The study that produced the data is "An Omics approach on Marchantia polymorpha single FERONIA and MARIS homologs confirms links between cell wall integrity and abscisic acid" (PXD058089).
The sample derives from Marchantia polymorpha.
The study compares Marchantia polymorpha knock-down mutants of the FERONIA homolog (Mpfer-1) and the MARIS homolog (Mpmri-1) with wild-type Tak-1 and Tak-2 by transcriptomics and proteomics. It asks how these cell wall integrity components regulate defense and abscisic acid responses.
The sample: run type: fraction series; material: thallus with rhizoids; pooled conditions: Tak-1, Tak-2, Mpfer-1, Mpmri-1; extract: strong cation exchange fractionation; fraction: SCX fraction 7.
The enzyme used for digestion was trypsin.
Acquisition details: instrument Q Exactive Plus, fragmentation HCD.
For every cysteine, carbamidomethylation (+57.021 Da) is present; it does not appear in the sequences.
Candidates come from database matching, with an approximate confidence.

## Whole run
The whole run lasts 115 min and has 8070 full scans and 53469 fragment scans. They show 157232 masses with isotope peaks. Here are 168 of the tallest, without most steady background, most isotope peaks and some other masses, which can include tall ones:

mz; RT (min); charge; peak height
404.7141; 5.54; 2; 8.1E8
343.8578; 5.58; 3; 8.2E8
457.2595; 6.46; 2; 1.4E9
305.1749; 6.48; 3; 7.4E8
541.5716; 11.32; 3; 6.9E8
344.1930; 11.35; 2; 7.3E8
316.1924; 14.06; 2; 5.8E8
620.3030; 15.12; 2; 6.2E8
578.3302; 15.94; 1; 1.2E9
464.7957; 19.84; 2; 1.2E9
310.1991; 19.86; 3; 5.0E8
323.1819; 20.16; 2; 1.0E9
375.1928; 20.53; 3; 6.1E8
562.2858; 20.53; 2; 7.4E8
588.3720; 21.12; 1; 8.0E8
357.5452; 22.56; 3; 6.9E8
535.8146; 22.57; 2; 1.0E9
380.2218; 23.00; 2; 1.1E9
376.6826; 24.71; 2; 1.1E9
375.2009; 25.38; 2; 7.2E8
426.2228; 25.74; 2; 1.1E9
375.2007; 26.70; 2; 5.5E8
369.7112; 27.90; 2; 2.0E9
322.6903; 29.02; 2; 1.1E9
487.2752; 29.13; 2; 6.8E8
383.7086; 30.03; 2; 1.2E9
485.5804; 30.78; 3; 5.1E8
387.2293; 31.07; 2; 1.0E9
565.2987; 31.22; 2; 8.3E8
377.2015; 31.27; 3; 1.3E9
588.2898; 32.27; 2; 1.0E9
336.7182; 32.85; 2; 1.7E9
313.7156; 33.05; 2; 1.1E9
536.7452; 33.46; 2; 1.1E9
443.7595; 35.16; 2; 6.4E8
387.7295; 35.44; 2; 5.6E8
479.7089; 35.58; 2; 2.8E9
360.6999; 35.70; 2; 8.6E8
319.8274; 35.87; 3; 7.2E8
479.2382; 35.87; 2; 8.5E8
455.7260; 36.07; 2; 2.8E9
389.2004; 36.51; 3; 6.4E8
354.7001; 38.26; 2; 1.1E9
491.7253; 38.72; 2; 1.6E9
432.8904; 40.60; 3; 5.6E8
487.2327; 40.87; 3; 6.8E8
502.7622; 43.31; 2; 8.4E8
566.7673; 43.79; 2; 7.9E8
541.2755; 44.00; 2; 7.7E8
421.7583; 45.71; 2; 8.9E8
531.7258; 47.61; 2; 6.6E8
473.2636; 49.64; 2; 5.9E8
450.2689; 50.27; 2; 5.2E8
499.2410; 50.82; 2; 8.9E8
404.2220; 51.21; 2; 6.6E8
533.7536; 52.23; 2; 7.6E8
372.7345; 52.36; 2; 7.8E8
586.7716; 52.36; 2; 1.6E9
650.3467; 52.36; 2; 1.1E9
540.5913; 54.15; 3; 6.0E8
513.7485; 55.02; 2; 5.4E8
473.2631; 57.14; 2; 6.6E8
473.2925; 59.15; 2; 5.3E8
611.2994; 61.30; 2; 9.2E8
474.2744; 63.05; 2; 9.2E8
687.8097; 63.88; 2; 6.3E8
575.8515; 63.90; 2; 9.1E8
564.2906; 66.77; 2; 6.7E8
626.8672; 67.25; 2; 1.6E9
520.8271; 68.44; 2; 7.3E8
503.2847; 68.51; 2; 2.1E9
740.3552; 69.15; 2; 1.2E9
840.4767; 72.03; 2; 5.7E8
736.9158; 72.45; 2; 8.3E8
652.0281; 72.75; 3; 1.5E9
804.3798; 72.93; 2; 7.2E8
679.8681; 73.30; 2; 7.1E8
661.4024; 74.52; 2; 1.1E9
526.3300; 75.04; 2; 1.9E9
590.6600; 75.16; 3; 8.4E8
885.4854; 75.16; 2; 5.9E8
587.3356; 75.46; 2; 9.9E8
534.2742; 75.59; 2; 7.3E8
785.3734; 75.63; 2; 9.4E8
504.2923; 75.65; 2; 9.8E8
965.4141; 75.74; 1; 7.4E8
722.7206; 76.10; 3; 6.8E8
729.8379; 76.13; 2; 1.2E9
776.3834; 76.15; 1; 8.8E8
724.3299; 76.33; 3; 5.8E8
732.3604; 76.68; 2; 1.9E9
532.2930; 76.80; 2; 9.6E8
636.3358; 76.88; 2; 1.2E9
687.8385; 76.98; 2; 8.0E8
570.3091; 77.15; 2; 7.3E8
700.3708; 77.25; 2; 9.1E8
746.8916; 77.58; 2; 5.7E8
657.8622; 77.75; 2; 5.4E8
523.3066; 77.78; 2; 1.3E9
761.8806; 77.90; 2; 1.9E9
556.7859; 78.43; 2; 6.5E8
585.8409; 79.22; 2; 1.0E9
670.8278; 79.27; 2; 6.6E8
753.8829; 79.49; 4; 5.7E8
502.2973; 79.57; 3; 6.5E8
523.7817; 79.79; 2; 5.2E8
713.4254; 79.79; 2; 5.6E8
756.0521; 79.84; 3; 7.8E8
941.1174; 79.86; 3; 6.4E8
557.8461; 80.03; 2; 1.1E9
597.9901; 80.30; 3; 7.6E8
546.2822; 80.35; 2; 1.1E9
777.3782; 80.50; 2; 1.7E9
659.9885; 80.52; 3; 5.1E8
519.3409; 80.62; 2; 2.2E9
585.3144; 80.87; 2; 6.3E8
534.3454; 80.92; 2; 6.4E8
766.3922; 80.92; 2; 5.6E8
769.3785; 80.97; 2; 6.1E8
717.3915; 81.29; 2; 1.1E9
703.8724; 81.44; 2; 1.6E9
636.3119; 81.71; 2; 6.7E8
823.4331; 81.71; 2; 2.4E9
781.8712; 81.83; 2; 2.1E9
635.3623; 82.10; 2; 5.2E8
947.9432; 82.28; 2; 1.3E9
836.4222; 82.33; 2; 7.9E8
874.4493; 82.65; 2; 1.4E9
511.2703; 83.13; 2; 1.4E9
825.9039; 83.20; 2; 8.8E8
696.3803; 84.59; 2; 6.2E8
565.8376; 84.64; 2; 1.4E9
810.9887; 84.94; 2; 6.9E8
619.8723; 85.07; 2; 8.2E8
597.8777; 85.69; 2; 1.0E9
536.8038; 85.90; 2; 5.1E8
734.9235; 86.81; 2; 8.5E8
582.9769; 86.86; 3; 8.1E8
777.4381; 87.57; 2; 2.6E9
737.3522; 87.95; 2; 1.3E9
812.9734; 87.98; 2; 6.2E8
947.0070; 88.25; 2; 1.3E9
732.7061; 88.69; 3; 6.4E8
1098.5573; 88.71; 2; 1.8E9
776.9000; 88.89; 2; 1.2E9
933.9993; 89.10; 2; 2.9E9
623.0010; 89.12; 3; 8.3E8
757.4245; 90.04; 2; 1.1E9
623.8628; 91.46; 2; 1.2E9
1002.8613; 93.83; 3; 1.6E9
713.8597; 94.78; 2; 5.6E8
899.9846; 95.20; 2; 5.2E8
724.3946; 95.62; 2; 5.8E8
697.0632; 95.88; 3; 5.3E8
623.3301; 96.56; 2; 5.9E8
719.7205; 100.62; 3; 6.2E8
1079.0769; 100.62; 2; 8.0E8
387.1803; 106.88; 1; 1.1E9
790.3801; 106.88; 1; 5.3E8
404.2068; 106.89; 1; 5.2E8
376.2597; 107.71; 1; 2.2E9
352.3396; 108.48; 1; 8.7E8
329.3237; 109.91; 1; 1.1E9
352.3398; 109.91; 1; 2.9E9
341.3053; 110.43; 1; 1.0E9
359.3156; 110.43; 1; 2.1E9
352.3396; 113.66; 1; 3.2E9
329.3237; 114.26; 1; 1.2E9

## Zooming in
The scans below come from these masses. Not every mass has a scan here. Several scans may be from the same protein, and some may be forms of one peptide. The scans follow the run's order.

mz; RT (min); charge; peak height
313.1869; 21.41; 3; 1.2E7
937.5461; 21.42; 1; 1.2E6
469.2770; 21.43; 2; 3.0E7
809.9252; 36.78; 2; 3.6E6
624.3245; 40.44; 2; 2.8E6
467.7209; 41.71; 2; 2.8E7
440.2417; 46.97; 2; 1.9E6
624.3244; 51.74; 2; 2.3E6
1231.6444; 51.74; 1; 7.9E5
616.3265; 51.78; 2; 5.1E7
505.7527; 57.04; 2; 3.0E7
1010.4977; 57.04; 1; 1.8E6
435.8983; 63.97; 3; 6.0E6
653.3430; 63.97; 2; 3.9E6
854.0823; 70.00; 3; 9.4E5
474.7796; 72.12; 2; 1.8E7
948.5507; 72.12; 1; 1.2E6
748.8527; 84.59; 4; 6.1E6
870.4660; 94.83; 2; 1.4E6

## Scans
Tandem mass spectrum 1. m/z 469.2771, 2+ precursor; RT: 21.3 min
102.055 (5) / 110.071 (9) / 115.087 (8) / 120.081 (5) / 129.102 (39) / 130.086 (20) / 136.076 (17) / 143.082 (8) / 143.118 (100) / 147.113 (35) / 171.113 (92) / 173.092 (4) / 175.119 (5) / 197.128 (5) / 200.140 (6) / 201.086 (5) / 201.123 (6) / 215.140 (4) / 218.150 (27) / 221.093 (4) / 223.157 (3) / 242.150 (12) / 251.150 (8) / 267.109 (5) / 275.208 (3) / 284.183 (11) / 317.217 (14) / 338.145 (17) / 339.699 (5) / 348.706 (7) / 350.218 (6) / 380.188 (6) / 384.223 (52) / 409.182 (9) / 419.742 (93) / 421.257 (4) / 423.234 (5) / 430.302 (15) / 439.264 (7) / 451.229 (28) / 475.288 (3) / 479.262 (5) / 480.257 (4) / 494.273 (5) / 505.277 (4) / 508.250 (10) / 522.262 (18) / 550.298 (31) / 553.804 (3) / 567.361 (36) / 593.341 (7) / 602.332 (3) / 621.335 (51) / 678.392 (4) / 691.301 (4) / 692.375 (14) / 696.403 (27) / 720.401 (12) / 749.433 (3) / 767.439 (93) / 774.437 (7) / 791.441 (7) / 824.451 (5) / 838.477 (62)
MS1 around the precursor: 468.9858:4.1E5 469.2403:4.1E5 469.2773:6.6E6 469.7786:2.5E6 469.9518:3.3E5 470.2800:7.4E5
Matched peaks: y1 +K (147.113); y2 +A (218.150); y3 +V (317.217); y4 +L (430.302); y5 +H (567.361); y5^2 (284.183); y6 +E (696.403); y6^2 (348.706); y7 +A (767.439); y7^2 (384.223); y8 +A (838.477); y8^2 (419.742); b2 +VA (171.113); b3 +A (242.150); b5 +EH (508.250); b6 +L (621.335); b7 +V (720.401); b8 +A (791.441); y1-H2O (129.102); y1-NH3 (130.086); y2-H2O (200.140); y2-NH3 (201.123); y6-H2O (678.392); y6-H2O^2 (339.699); y7-H2O (749.433); a2 (143.118); a5 (480.257); a6 (593.341); internal AA-CO (115.087); internal AA (143.082); internal AE-CO (173.092); internal AE (201.086); internal HL-CO (223.157); internal HL (251.150); internal EH (267.109); internal AEH (338.145); internal HLV (350.218); internal AAEH (409.182); internal HLVA (421.257); internal AEHL (451.229); internal EHLV (479.262); immonium E (102.055); immonium H (110.071)
Candidate: VAAEHLVAK
Match confidence: 0.99
Runners-up: nothing close
Protein: Probable alanine--tRNA ligase, chloroplastic (AXG93_1864s1150, A0A176WPA5)

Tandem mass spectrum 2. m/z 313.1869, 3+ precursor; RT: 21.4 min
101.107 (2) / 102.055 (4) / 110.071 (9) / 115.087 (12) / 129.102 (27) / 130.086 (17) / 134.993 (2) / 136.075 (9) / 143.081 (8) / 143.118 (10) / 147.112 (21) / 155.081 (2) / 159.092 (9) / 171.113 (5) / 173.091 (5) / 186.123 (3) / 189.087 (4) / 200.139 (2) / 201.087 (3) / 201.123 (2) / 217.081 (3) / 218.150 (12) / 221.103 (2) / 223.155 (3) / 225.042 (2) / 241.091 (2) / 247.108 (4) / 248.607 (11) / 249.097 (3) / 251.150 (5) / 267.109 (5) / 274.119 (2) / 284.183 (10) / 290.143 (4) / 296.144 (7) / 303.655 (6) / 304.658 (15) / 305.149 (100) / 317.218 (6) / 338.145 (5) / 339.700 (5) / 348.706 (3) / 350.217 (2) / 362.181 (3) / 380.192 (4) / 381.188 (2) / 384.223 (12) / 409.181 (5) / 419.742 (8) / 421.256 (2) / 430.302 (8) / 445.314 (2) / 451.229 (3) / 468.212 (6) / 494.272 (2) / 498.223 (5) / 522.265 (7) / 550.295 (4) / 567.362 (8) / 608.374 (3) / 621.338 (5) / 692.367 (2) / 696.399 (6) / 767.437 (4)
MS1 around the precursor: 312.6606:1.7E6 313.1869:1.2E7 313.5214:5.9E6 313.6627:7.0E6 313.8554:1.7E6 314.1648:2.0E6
Same neutral mass as scan 1, at another charge and at about the same time. The peaks in common include that scan's y4, y5, y5^2, y6, y6^2, y7, y7^2 and y8^2.
Matched peaks: y1 +K (147.112); y2 +A (218.150); y3 +V (317.218); y4 +L (430.302); y5 +H (567.362); y5^2 (284.183); y6 +E (696.399); y6^2 (348.706); y7 +A (767.437); y7^2 (384.223); y8^2 +A (419.742); b2 +VA (171.113); b6 (621.338); y1-H2O (129.102); y1-NH3 (130.086); y2-H2O (200.139); y2-NH3 (201.123); y6-H2O^2 (339.700); a2 (143.118); internal AEH (338.145); internal HLV (350.217); internal EHL-H2O (362.181); internal EHL (380.192); internal AAEH (409.181); internal HLVA (421.256); internal AEHL (451.229); immonium K (101.107); immonium E (102.055); immonium H (110.071)
Candidate: VAAEHLVAK
Match confidence: 0.99
Runners-up: nothing close
Protein: Probable alanine--tRNA ligase, chloroplastic (AXG93_1864s1150, A0A176WPA5)

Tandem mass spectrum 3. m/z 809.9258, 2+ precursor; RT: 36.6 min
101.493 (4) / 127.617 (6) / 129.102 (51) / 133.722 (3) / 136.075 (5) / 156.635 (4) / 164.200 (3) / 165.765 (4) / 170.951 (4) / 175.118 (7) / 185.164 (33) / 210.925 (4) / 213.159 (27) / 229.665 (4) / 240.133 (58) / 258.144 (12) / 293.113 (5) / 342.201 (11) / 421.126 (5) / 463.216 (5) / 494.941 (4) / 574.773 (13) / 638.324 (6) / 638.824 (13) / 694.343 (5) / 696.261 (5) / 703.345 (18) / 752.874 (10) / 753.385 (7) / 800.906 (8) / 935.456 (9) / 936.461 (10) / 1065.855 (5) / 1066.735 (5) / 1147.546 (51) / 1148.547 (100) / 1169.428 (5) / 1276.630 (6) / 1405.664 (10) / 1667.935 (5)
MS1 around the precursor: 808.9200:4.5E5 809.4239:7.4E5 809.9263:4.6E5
Matched peaks: -
Candidate: not identified

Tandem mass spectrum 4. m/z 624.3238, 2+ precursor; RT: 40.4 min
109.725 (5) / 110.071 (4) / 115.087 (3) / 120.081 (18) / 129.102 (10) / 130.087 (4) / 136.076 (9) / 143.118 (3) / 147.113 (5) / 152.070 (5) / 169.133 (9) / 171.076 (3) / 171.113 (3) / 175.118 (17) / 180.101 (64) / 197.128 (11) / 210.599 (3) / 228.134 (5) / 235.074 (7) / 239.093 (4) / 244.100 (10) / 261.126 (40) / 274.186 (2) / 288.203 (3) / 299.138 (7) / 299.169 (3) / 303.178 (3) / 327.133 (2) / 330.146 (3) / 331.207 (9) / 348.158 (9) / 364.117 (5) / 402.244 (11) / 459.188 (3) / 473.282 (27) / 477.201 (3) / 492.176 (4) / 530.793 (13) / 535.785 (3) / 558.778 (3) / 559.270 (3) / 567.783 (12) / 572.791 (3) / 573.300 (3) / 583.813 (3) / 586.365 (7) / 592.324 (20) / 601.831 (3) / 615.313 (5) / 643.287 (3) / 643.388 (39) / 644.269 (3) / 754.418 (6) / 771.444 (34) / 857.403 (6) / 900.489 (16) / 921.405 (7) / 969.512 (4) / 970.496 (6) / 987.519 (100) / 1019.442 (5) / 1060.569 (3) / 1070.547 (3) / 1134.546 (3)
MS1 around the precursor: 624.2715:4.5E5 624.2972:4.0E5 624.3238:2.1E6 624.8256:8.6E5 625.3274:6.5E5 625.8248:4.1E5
Matched peaks: y1 +R (175.118); y2 +V (274.186); y3 +G (331.207); y4 +A (402.244); y5 +A (473.282); y6 +I (586.365); y7 +G (643.388); y8 +Q (771.444); y9 +E (900.489); y10 +S (987.519); y11 +M[+15.9949] (1134.546); y11^2 (567.783); b2 +IM[+15.9949] (261.126); b3 +S (348.158); b4 +E (477.201); y8-NH3 (754.418); y10-H2O (969.512); y10-NH3 (970.496); y11-CH4SO^2 (535.785); y11-H2O^2 (558.778); y11-NH3^2 (559.270); b2-CH4SO (197.128); b3-H2O (330.146); b4-H2O (459.188); b6-H2O (644.269); precursor-CH4SO^2 (592.324); precursor-H2O^2 (615.313); internal GI-CO (143.118); internal GI (171.113); internal AGV (228.134); internal M[+15.9949]S (235.074); internal QGI (299.169); internal M[+15.9949]SE (364.117); internal M[+15.9949]SEQ (492.176)
Candidate: IM[+15.9949]SEQGIAAGVR
Match confidence: 0.99
Runners-up: nothing close
Protein: Probable alanine--tRNA ligase, chloroplastic (AXG93_1864s1150, A0A176WPA5)

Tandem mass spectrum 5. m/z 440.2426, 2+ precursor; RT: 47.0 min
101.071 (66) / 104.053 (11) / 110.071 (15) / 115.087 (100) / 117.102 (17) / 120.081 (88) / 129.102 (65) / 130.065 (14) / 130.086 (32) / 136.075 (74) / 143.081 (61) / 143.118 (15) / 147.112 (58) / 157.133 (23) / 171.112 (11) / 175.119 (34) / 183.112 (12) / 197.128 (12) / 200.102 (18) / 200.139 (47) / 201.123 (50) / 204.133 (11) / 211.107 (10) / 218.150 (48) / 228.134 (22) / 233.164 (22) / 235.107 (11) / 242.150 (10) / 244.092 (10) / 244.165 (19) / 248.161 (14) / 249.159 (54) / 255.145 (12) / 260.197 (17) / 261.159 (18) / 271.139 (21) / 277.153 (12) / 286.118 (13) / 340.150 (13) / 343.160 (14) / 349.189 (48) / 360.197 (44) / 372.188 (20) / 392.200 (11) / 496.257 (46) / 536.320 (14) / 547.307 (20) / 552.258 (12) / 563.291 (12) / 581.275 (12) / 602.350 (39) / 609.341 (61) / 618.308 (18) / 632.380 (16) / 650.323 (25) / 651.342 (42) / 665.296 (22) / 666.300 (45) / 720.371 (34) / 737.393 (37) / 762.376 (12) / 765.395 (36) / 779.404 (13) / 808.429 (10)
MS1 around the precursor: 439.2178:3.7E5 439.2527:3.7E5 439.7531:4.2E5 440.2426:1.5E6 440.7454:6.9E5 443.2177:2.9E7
Matched peaks: y1 +K (147.112); y2 +A (218.150); y3 +M (349.189); y4 +F (496.257); y5 +L (609.341); y6 +Q (737.393); y7 +A (808.429); b2 +AA (143.081); b3 +Q (271.139); y1-H2O (129.102); y1-NH3 (130.086); y2-H2O (200.139); y2-NH3 (201.123); y6-NH3 (720.371); a2 (115.087); internal LFM (392.200); immonium Q (101.071); immonium M (104.053); immonium F (120.081)
Candidate: AAQLFMAK
Match confidence: 0.99
Runners-up: nothing close
Protein: ACB domain-containing protein (AXG93_4368s2040, A0A176VY59)

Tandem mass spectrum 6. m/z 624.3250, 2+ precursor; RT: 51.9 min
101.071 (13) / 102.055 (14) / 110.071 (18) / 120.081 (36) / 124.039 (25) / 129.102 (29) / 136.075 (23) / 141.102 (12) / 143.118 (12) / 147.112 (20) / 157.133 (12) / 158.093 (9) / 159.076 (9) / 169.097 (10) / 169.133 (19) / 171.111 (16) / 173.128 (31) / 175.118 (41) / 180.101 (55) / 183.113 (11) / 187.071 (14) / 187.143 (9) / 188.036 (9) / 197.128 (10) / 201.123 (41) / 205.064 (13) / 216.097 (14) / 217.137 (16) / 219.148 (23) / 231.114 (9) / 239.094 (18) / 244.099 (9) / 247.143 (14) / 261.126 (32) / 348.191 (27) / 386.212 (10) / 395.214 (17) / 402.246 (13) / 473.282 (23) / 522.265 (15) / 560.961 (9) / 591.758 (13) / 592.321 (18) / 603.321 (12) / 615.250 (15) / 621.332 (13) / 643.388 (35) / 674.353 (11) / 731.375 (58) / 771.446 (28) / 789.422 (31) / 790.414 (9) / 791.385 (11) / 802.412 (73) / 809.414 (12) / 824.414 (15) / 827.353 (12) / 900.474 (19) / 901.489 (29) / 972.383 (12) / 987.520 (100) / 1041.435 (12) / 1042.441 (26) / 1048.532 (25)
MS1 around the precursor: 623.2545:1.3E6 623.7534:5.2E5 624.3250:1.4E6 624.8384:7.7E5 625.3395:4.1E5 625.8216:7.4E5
Same precursor as scan 4, but 11 min later. The peaks in common include scan 4's b2, y1, y4, y5, y7, y8 and y10.
Matched peaks: y1 +R (175.118); y4 +AGV (402.246); y5 +A (473.282); y7 +GI (643.388); y8 +Q (771.446); y10 +SE (987.520); b2 +IM[+15.9949] (261.126); y1-NH3 (158.093); b2-CH4SO (197.128); precursor-CH4SO^2 (592.321); immonium Q (101.071); immonium E (102.055)
Candidate: IM[+15.9949]SEQGIAAGVR
Match confidence: 0.99
Runners-up: nothing close
Protein: Probable alanine--tRNA ligase, chloroplastic (AXG93_1864s1150, A0A176WPA5)

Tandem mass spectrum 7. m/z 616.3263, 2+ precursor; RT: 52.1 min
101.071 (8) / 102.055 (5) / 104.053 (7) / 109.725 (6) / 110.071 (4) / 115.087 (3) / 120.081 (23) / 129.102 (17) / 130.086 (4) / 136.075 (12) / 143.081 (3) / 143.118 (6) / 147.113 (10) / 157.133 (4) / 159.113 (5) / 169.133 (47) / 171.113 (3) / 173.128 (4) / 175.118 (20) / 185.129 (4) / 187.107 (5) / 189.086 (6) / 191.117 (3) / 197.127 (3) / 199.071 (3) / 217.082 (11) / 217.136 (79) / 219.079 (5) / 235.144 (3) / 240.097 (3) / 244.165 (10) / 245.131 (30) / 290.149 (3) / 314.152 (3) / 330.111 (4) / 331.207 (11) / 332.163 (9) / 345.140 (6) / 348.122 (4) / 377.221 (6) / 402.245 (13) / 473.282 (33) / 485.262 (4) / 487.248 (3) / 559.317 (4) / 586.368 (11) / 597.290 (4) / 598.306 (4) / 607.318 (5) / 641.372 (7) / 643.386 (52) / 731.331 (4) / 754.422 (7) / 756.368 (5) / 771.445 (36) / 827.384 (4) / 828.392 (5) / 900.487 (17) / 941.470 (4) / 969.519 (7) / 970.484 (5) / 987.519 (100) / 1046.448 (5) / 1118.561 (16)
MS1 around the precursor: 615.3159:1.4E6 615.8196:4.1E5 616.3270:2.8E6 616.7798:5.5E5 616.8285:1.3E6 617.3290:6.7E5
Compared with scan 4, this peptide measures about 16.00 Da lighter. The peaks in common include that scan's y3, y4, y5, y6, y7, y8, y9 and y10. Moved by the same mass: that scan's b2 to 245.131, b3 to 332.163, y11 to 1118.561.
Matched peaks: y1 +R (175.118); y3 +GV (331.207); y4 +A (402.245); y5 +A (473.282); y6 +I (586.368); y7 +G (643.386); y8 +Q (771.445); y9 +E (900.487); y10 +S (987.519); y11 +M (1118.561); b2 +IM (245.131); b3 +S (332.163); y8-NH3 (754.422); y10-NH3 (970.484); y10-H2O^2 (485.262); b3-H2O (314.152); a2 (217.136); precursor-H2O^2 (607.318); internal AA-CO (115.087); internal AA (143.081); internal GI-CO (143.118); internal IA-CO (157.133); internal GI (171.113); internal IA (185.129); internal SE-CO (189.086); internal SE-H2O (199.071); internal SE (217.082); internal MS (219.079); internal MSE-H2O (330.111); internal SEQ (345.140); internal MSE (348.122); immonium Q (101.071); immonium E (102.055); immonium M (104.053)
Candidate: IMSEQGIAAGVR
Match confidence: 0.99
Runners-up: nothing close
Protein: Probable alanine--tRNA ligase, chloroplastic (AXG93_1864s1150, A0A176WPA5)

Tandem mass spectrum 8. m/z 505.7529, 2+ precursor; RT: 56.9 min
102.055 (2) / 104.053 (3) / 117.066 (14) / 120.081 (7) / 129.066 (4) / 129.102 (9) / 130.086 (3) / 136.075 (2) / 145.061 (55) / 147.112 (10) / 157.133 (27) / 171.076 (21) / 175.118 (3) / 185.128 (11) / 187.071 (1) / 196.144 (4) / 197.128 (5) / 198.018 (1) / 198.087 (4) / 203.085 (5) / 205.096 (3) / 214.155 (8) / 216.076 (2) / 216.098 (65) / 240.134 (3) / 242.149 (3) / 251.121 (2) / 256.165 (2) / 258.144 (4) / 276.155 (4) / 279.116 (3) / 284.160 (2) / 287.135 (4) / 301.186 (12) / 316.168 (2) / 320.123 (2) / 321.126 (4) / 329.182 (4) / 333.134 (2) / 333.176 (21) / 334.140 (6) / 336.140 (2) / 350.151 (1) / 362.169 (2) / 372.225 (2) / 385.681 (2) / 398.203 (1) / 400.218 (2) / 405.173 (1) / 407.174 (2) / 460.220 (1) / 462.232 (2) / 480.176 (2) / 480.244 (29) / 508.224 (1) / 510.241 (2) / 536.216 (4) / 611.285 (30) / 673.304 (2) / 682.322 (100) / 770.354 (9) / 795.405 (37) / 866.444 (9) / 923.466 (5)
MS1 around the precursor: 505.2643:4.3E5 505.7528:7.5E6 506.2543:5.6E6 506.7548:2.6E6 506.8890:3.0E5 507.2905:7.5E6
Matched peaks: y1 +K (147.112); y2 +E (276.155); y3 +G (333.176); y4 +F (480.244); y5 +M (611.285); y6 +A (682.322); y7 +I (795.405); y7^2 (398.203); y8 +A (866.444); y9 +G (923.466); y9^2 (462.232); b2 +SG (145.061); b3 +A (216.098); b4 +I (329.182); b5 +A (400.218); y1-H2O (129.102); y1-NH3 (130.086); y2-H2O (258.144); b3-H2O (198.087); a2 (117.066); a4 (301.186); a5 (372.225); internal GA (129.066); internal AI-CO (157.133); internal AI (185.128); internal GE (187.071); internal AM (203.085); internal FG (205.096); internal GAI (242.149); internal MF-CO (251.121); internal AIA (256.165); internal MF (279.116); internal IAM (316.168); internal FGE (334.140); internal MFG (336.140); internal AMF (350.151); internal AMFG (407.174); immonium E (102.055); immonium M (104.053); immonium F (120.081)
Candidate: SGAIAMFGEK
Match confidence: 0.99
Runners-up: nothing close
Protein: Probable alanine--tRNA ligase, chloroplastic (AXG93_1864s1150, A0A176WPA5)

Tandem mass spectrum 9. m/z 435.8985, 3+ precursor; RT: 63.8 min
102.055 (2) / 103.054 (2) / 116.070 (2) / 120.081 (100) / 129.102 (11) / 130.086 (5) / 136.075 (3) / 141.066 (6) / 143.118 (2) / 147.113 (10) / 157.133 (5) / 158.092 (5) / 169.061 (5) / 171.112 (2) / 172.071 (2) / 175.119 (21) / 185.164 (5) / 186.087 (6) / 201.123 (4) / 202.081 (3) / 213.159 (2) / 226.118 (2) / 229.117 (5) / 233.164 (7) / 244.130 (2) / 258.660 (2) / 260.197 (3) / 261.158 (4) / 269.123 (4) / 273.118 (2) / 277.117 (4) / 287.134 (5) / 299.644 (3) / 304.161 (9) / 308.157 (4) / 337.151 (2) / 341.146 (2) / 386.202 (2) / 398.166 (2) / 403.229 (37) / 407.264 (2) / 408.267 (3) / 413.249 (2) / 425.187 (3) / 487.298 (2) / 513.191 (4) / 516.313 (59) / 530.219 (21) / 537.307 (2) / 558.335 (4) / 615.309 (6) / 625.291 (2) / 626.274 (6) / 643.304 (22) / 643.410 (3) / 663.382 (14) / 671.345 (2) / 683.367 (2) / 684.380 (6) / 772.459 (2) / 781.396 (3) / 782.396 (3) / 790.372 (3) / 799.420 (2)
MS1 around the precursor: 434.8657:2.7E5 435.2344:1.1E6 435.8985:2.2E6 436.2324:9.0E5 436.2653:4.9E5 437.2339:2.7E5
Matched peaks: y1 +R (175.119); y2 +E (304.161); y3 +V (403.229); y4 +L (516.313); y4^2 (258.660); y5 +F (663.382); b5 (530.219); b6 +I (643.304); b7 +F (790.372); y1-NH3 (158.092); y2-NH3 (287.134); y3-NH3 (386.202); b3-H2O (341.146); b4-H2O (398.166); b5-NH3 (513.191); b6-H2O (625.291); b6-NH3 (626.274); a6 (615.309); internal GN (172.071); internal LV-CO (185.164); internal VE-CO (201.123); internal LV (213.159); internal VE (229.117); internal IF-CO (233.164); internal DK (244.130); internal IF (261.158); internal KGNI (413.249); immonium E (102.055); immonium F (120.081)
Candidate: DDKGNIFLVER
Match confidence: 0.99
Runners-up: nothing close
Protein: Plastid lipid-associated protein/fibrillin conserved domain-containing protein (Mp_5g20440, A0AAF6BKE4)

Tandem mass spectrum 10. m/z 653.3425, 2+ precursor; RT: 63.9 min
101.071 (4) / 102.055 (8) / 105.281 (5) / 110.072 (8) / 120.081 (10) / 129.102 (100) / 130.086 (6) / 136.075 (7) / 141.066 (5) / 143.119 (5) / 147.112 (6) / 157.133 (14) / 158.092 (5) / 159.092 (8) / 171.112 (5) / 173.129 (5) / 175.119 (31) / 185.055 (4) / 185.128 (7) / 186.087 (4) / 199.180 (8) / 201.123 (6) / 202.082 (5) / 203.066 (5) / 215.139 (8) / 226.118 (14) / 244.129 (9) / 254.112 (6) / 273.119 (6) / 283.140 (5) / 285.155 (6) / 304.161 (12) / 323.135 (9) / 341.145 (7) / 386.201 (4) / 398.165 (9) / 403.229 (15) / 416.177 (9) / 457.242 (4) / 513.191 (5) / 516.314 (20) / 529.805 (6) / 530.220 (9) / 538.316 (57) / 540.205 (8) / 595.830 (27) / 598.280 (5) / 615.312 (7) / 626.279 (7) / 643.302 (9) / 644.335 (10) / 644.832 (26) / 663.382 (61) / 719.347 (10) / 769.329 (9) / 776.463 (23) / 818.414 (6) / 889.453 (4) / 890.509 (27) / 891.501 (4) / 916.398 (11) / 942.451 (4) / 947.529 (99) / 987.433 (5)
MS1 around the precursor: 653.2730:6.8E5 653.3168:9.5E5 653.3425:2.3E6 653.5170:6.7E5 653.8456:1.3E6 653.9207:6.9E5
The same neutral mass as scan 9, at another charge and at about the same time. Shared peaks include scan 9's b5, b6, y1, y2, y3, y4 and y5.
Matched peaks: y1 +R (175.119); y2 +E (304.161); y3 +V (403.229); y4 +L (516.314); y5 +F (663.382); y6 +I (776.463); y7 +N (890.509); y8 +G (947.529); y9^2 +K (538.316); y10^2 +D (595.830); b4 (416.177); b5 +N (530.220); b6 +I (643.302); y1-NH3 (158.092); y3-NH3 (386.201); y9-NH3^2 (529.805); b3-H2O (341.145); b4-H2O (398.165); b5-NH3 (513.191); b6-NH3 (626.279); a2 (203.066); a6 (615.312); precursor-H2O^2 (644.335); precursor-NH3^2 (644.832); internal DK (244.129); internal GNI (285.155); immonium E (102.055); immonium F (120.081)
Candidate: DDKGNIFLVER
Match confidence: 0.99
Runners-up: nothing close
Protein: Plastid lipid-associated protein/fibrillin conserved domain-containing protein (Mp_5g20440, A0AAF6BKE4)

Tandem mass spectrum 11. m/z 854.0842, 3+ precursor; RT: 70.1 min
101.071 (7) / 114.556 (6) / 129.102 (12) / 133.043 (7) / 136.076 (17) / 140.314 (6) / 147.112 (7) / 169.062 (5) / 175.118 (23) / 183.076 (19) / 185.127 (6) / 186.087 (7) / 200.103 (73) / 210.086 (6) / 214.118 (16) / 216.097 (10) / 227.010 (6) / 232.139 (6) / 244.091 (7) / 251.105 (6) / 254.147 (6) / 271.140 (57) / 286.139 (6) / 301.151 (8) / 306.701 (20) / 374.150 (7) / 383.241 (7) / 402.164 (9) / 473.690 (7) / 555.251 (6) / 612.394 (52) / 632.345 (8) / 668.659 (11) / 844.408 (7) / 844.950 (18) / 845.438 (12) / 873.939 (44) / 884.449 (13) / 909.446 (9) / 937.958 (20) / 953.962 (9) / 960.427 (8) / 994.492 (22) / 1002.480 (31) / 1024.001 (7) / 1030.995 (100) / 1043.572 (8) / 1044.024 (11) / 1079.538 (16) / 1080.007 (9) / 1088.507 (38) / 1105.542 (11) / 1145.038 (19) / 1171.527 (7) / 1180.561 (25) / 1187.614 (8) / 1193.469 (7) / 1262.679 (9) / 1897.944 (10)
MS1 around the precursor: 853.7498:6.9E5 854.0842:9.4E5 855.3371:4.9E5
Matched peaks: y1 +R (175.118); y5 (612.394); y5^2 (306.701); y11 (1262.679); y16^2 (873.939); y17^2 +C (953.962); y18^2 +P (1002.480); y19^2 +G (1030.995); y20^2 +D (1088.507); y21^2 +L (1145.038); y22^2 +A (1180.561); b2 +AQ (200.103); b3 +A (271.140); b2-NH3 (183.076); internal AL (185.127); internal GQ (186.087); internal QD-CO (216.097); internal QD (244.091); internal LDG (286.139); immonium Q (101.071); immonium C(cam) (133.043); immonium Y (136.076)
Candidate: AQALDGPCPSGQDGYLTTDPALRR isolated at M+1
Match confidence: 0.90
Runners-up: nothing close
Protein: ACB domain-containing protein (AXG93_4368s2040, A0A176VY59)

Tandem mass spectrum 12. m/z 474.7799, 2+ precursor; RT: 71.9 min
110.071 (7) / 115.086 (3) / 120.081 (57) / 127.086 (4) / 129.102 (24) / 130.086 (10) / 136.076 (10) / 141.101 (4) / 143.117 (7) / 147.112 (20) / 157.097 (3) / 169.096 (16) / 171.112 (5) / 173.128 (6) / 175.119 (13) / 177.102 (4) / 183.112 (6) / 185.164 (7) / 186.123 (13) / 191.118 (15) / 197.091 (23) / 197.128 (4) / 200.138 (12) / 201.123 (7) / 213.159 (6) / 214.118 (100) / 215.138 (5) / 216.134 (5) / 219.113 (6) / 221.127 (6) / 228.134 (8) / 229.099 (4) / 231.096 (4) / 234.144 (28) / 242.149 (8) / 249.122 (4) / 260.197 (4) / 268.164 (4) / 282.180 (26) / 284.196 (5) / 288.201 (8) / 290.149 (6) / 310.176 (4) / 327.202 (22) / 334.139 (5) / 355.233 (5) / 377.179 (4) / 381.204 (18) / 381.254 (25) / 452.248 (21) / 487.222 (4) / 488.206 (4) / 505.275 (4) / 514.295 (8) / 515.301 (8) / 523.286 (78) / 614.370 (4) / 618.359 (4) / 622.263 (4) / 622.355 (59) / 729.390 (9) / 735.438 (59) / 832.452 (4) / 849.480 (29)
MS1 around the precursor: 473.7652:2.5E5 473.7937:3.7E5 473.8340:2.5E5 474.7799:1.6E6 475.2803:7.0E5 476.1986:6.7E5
Matched peaks: y1 +K (147.112); y2 +S (234.144); y4 +AF (452.248); y5 +A (523.286); y6 +V (622.355); y7 +L (735.438); y8 +N (849.480); b2 +VN (214.118); b3 +L (327.202); y1-H2O (129.102); y1-NH3 (130.086); y2-H2O (216.134); y5-H2O (505.275); y8-NH3 (832.452); b2-NH3 (197.091); b3-NH3 (310.176); a2 (186.123); internal VA-CO (143.117); internal VA (171.112); internal LV-CO (185.164); internal AF-CO (191.118); internal NL-CO (200.138); internal LV (213.159); internal AF (219.113); internal NL (228.134); internal VAA (242.149); internal LVA (284.196); internal AAF (290.149); internal LVAA (355.233); internal AAFS (377.179); immonium F (120.081)
Candidate: VNLVAAFSK
Match confidence: 0.99
Runners-up: nothing close
Protein: Probable alanine--tRNA ligase, chloroplastic (AXG93_1864s1150, A0A176WPA5)

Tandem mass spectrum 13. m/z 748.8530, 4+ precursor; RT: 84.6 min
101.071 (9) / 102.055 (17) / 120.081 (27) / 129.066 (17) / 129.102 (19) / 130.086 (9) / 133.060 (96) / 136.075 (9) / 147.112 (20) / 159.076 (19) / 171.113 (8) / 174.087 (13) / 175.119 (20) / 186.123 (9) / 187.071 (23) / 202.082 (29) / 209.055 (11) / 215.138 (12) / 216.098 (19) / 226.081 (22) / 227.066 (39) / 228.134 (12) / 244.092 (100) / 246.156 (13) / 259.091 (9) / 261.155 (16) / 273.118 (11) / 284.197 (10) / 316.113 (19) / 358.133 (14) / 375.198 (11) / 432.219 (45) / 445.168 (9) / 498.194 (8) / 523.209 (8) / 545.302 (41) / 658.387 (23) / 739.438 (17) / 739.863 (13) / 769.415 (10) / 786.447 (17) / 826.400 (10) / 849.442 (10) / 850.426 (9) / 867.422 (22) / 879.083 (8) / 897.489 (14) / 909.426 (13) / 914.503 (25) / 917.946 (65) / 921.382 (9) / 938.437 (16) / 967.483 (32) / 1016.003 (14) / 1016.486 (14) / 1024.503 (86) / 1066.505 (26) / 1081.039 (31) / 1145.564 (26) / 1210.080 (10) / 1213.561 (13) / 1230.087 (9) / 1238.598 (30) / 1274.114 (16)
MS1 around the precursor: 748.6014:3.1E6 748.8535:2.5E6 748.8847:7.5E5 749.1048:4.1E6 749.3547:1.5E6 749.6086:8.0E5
Matched peaks: -
Candidate: unknown

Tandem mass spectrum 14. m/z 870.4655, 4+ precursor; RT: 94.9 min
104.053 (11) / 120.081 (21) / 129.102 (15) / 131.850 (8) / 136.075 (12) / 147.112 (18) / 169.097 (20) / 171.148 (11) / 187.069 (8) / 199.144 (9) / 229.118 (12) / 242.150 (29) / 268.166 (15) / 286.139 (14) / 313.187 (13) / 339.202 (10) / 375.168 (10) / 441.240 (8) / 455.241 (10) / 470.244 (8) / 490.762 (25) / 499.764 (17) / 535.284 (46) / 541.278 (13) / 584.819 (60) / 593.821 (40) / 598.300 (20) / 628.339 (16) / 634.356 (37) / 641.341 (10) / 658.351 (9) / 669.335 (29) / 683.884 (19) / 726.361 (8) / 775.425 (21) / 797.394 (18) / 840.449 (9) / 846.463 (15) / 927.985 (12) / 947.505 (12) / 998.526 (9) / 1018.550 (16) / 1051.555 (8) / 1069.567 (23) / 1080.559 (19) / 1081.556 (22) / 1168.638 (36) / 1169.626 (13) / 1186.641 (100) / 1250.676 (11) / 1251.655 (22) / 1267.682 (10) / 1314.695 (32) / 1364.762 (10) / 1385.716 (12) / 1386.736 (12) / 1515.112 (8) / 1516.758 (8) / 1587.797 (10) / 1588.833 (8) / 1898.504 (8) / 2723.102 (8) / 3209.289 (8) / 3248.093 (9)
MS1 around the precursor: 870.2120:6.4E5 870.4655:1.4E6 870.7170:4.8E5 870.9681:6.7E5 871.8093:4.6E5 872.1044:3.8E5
Matched peaks: -
Candidate: no reliable match

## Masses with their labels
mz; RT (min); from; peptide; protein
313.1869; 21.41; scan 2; VAAEHLVAK; Probable alanine--tRNA ligase, chloroplastic (A0A176WPA5)
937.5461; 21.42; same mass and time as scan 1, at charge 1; VAAEHLVAK; Probable alanine--tRNA ligase, chloroplastic (A0A176WPA5)
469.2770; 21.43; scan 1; VAAEHLVAK; Probable alanine--tRNA ligase, chloroplastic (A0A176WPA5)
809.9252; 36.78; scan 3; unknown; -
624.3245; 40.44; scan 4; IM[+15.9949]SEQGIAAGVR; Probable alanine--tRNA ligase, chloroplastic (A0A176WPA5)
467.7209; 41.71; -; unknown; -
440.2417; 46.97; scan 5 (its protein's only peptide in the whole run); AAQLFMAK; ACB domain-containing protein (A0A176VY59) (rests on one peptide)
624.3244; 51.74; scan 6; IM[+15.9949]SEQGIAAGVR; Probable alanine--tRNA ligase, chloroplastic (A0A176WPA5)
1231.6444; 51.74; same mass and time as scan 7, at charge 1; IMSEQGIAAGVR; Probable alanine--tRNA ligase, chloroplastic (A0A176WPA5)
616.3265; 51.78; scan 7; IMSEQGIAAGVR; Probable alanine--tRNA ligase, chloroplastic (A0A176WPA5)
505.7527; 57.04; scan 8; SGAIAMFGEK; Probable alanine--tRNA ligase, chloroplastic (A0A176WPA5)
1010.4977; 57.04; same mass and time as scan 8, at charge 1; SGAIAMFGEK; Probable alanine--tRNA ligase, chloroplastic (A0A176WPA5)
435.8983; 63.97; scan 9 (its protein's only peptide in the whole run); DDKGNIFLVER; Plastid lipid-associated protein/fibrillin conserved domain-containing protein (A0AAF6BKE4) (rests on one peptide)
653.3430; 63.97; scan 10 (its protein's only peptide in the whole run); DDKGNIFLVER; Plastid lipid-associated protein/fibrillin conserved domain-containing protein (A0AAF6BKE4) (rests on one peptide)
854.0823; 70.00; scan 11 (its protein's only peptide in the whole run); AQALDGPCPSGQDGYLTTDPALRR isolated at M+1; ACB domain-containing protein (A0A176VY59) (rests on one peptide)
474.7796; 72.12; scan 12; VNLVAAFSK; Probable alanine--tRNA ligase, chloroplastic (A0A176WPA5)
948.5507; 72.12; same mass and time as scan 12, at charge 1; VNLVAAFSK; Probable alanine--tRNA ligase, chloroplastic (A0A176WPA5)
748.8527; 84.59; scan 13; unknown; -
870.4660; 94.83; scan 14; unknown; -

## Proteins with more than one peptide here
- Scans 1, 2, 4, 6, 7, 8 and 12: 4 peptides of Probable alanine--tRNA ligase, chloroplastic (AXG93_1864s1150, A0A176WPA5). These scans cover residues 739-748, 782-793, 890-898 and 916-924 of its 984 residues.
- Scans 5 and 11: 2 peptides of ACB domain-containing protein (AXG93_4368s2040, A0A176VY59). These scans cover residues 32-39 and 61-84 of its 193 residues.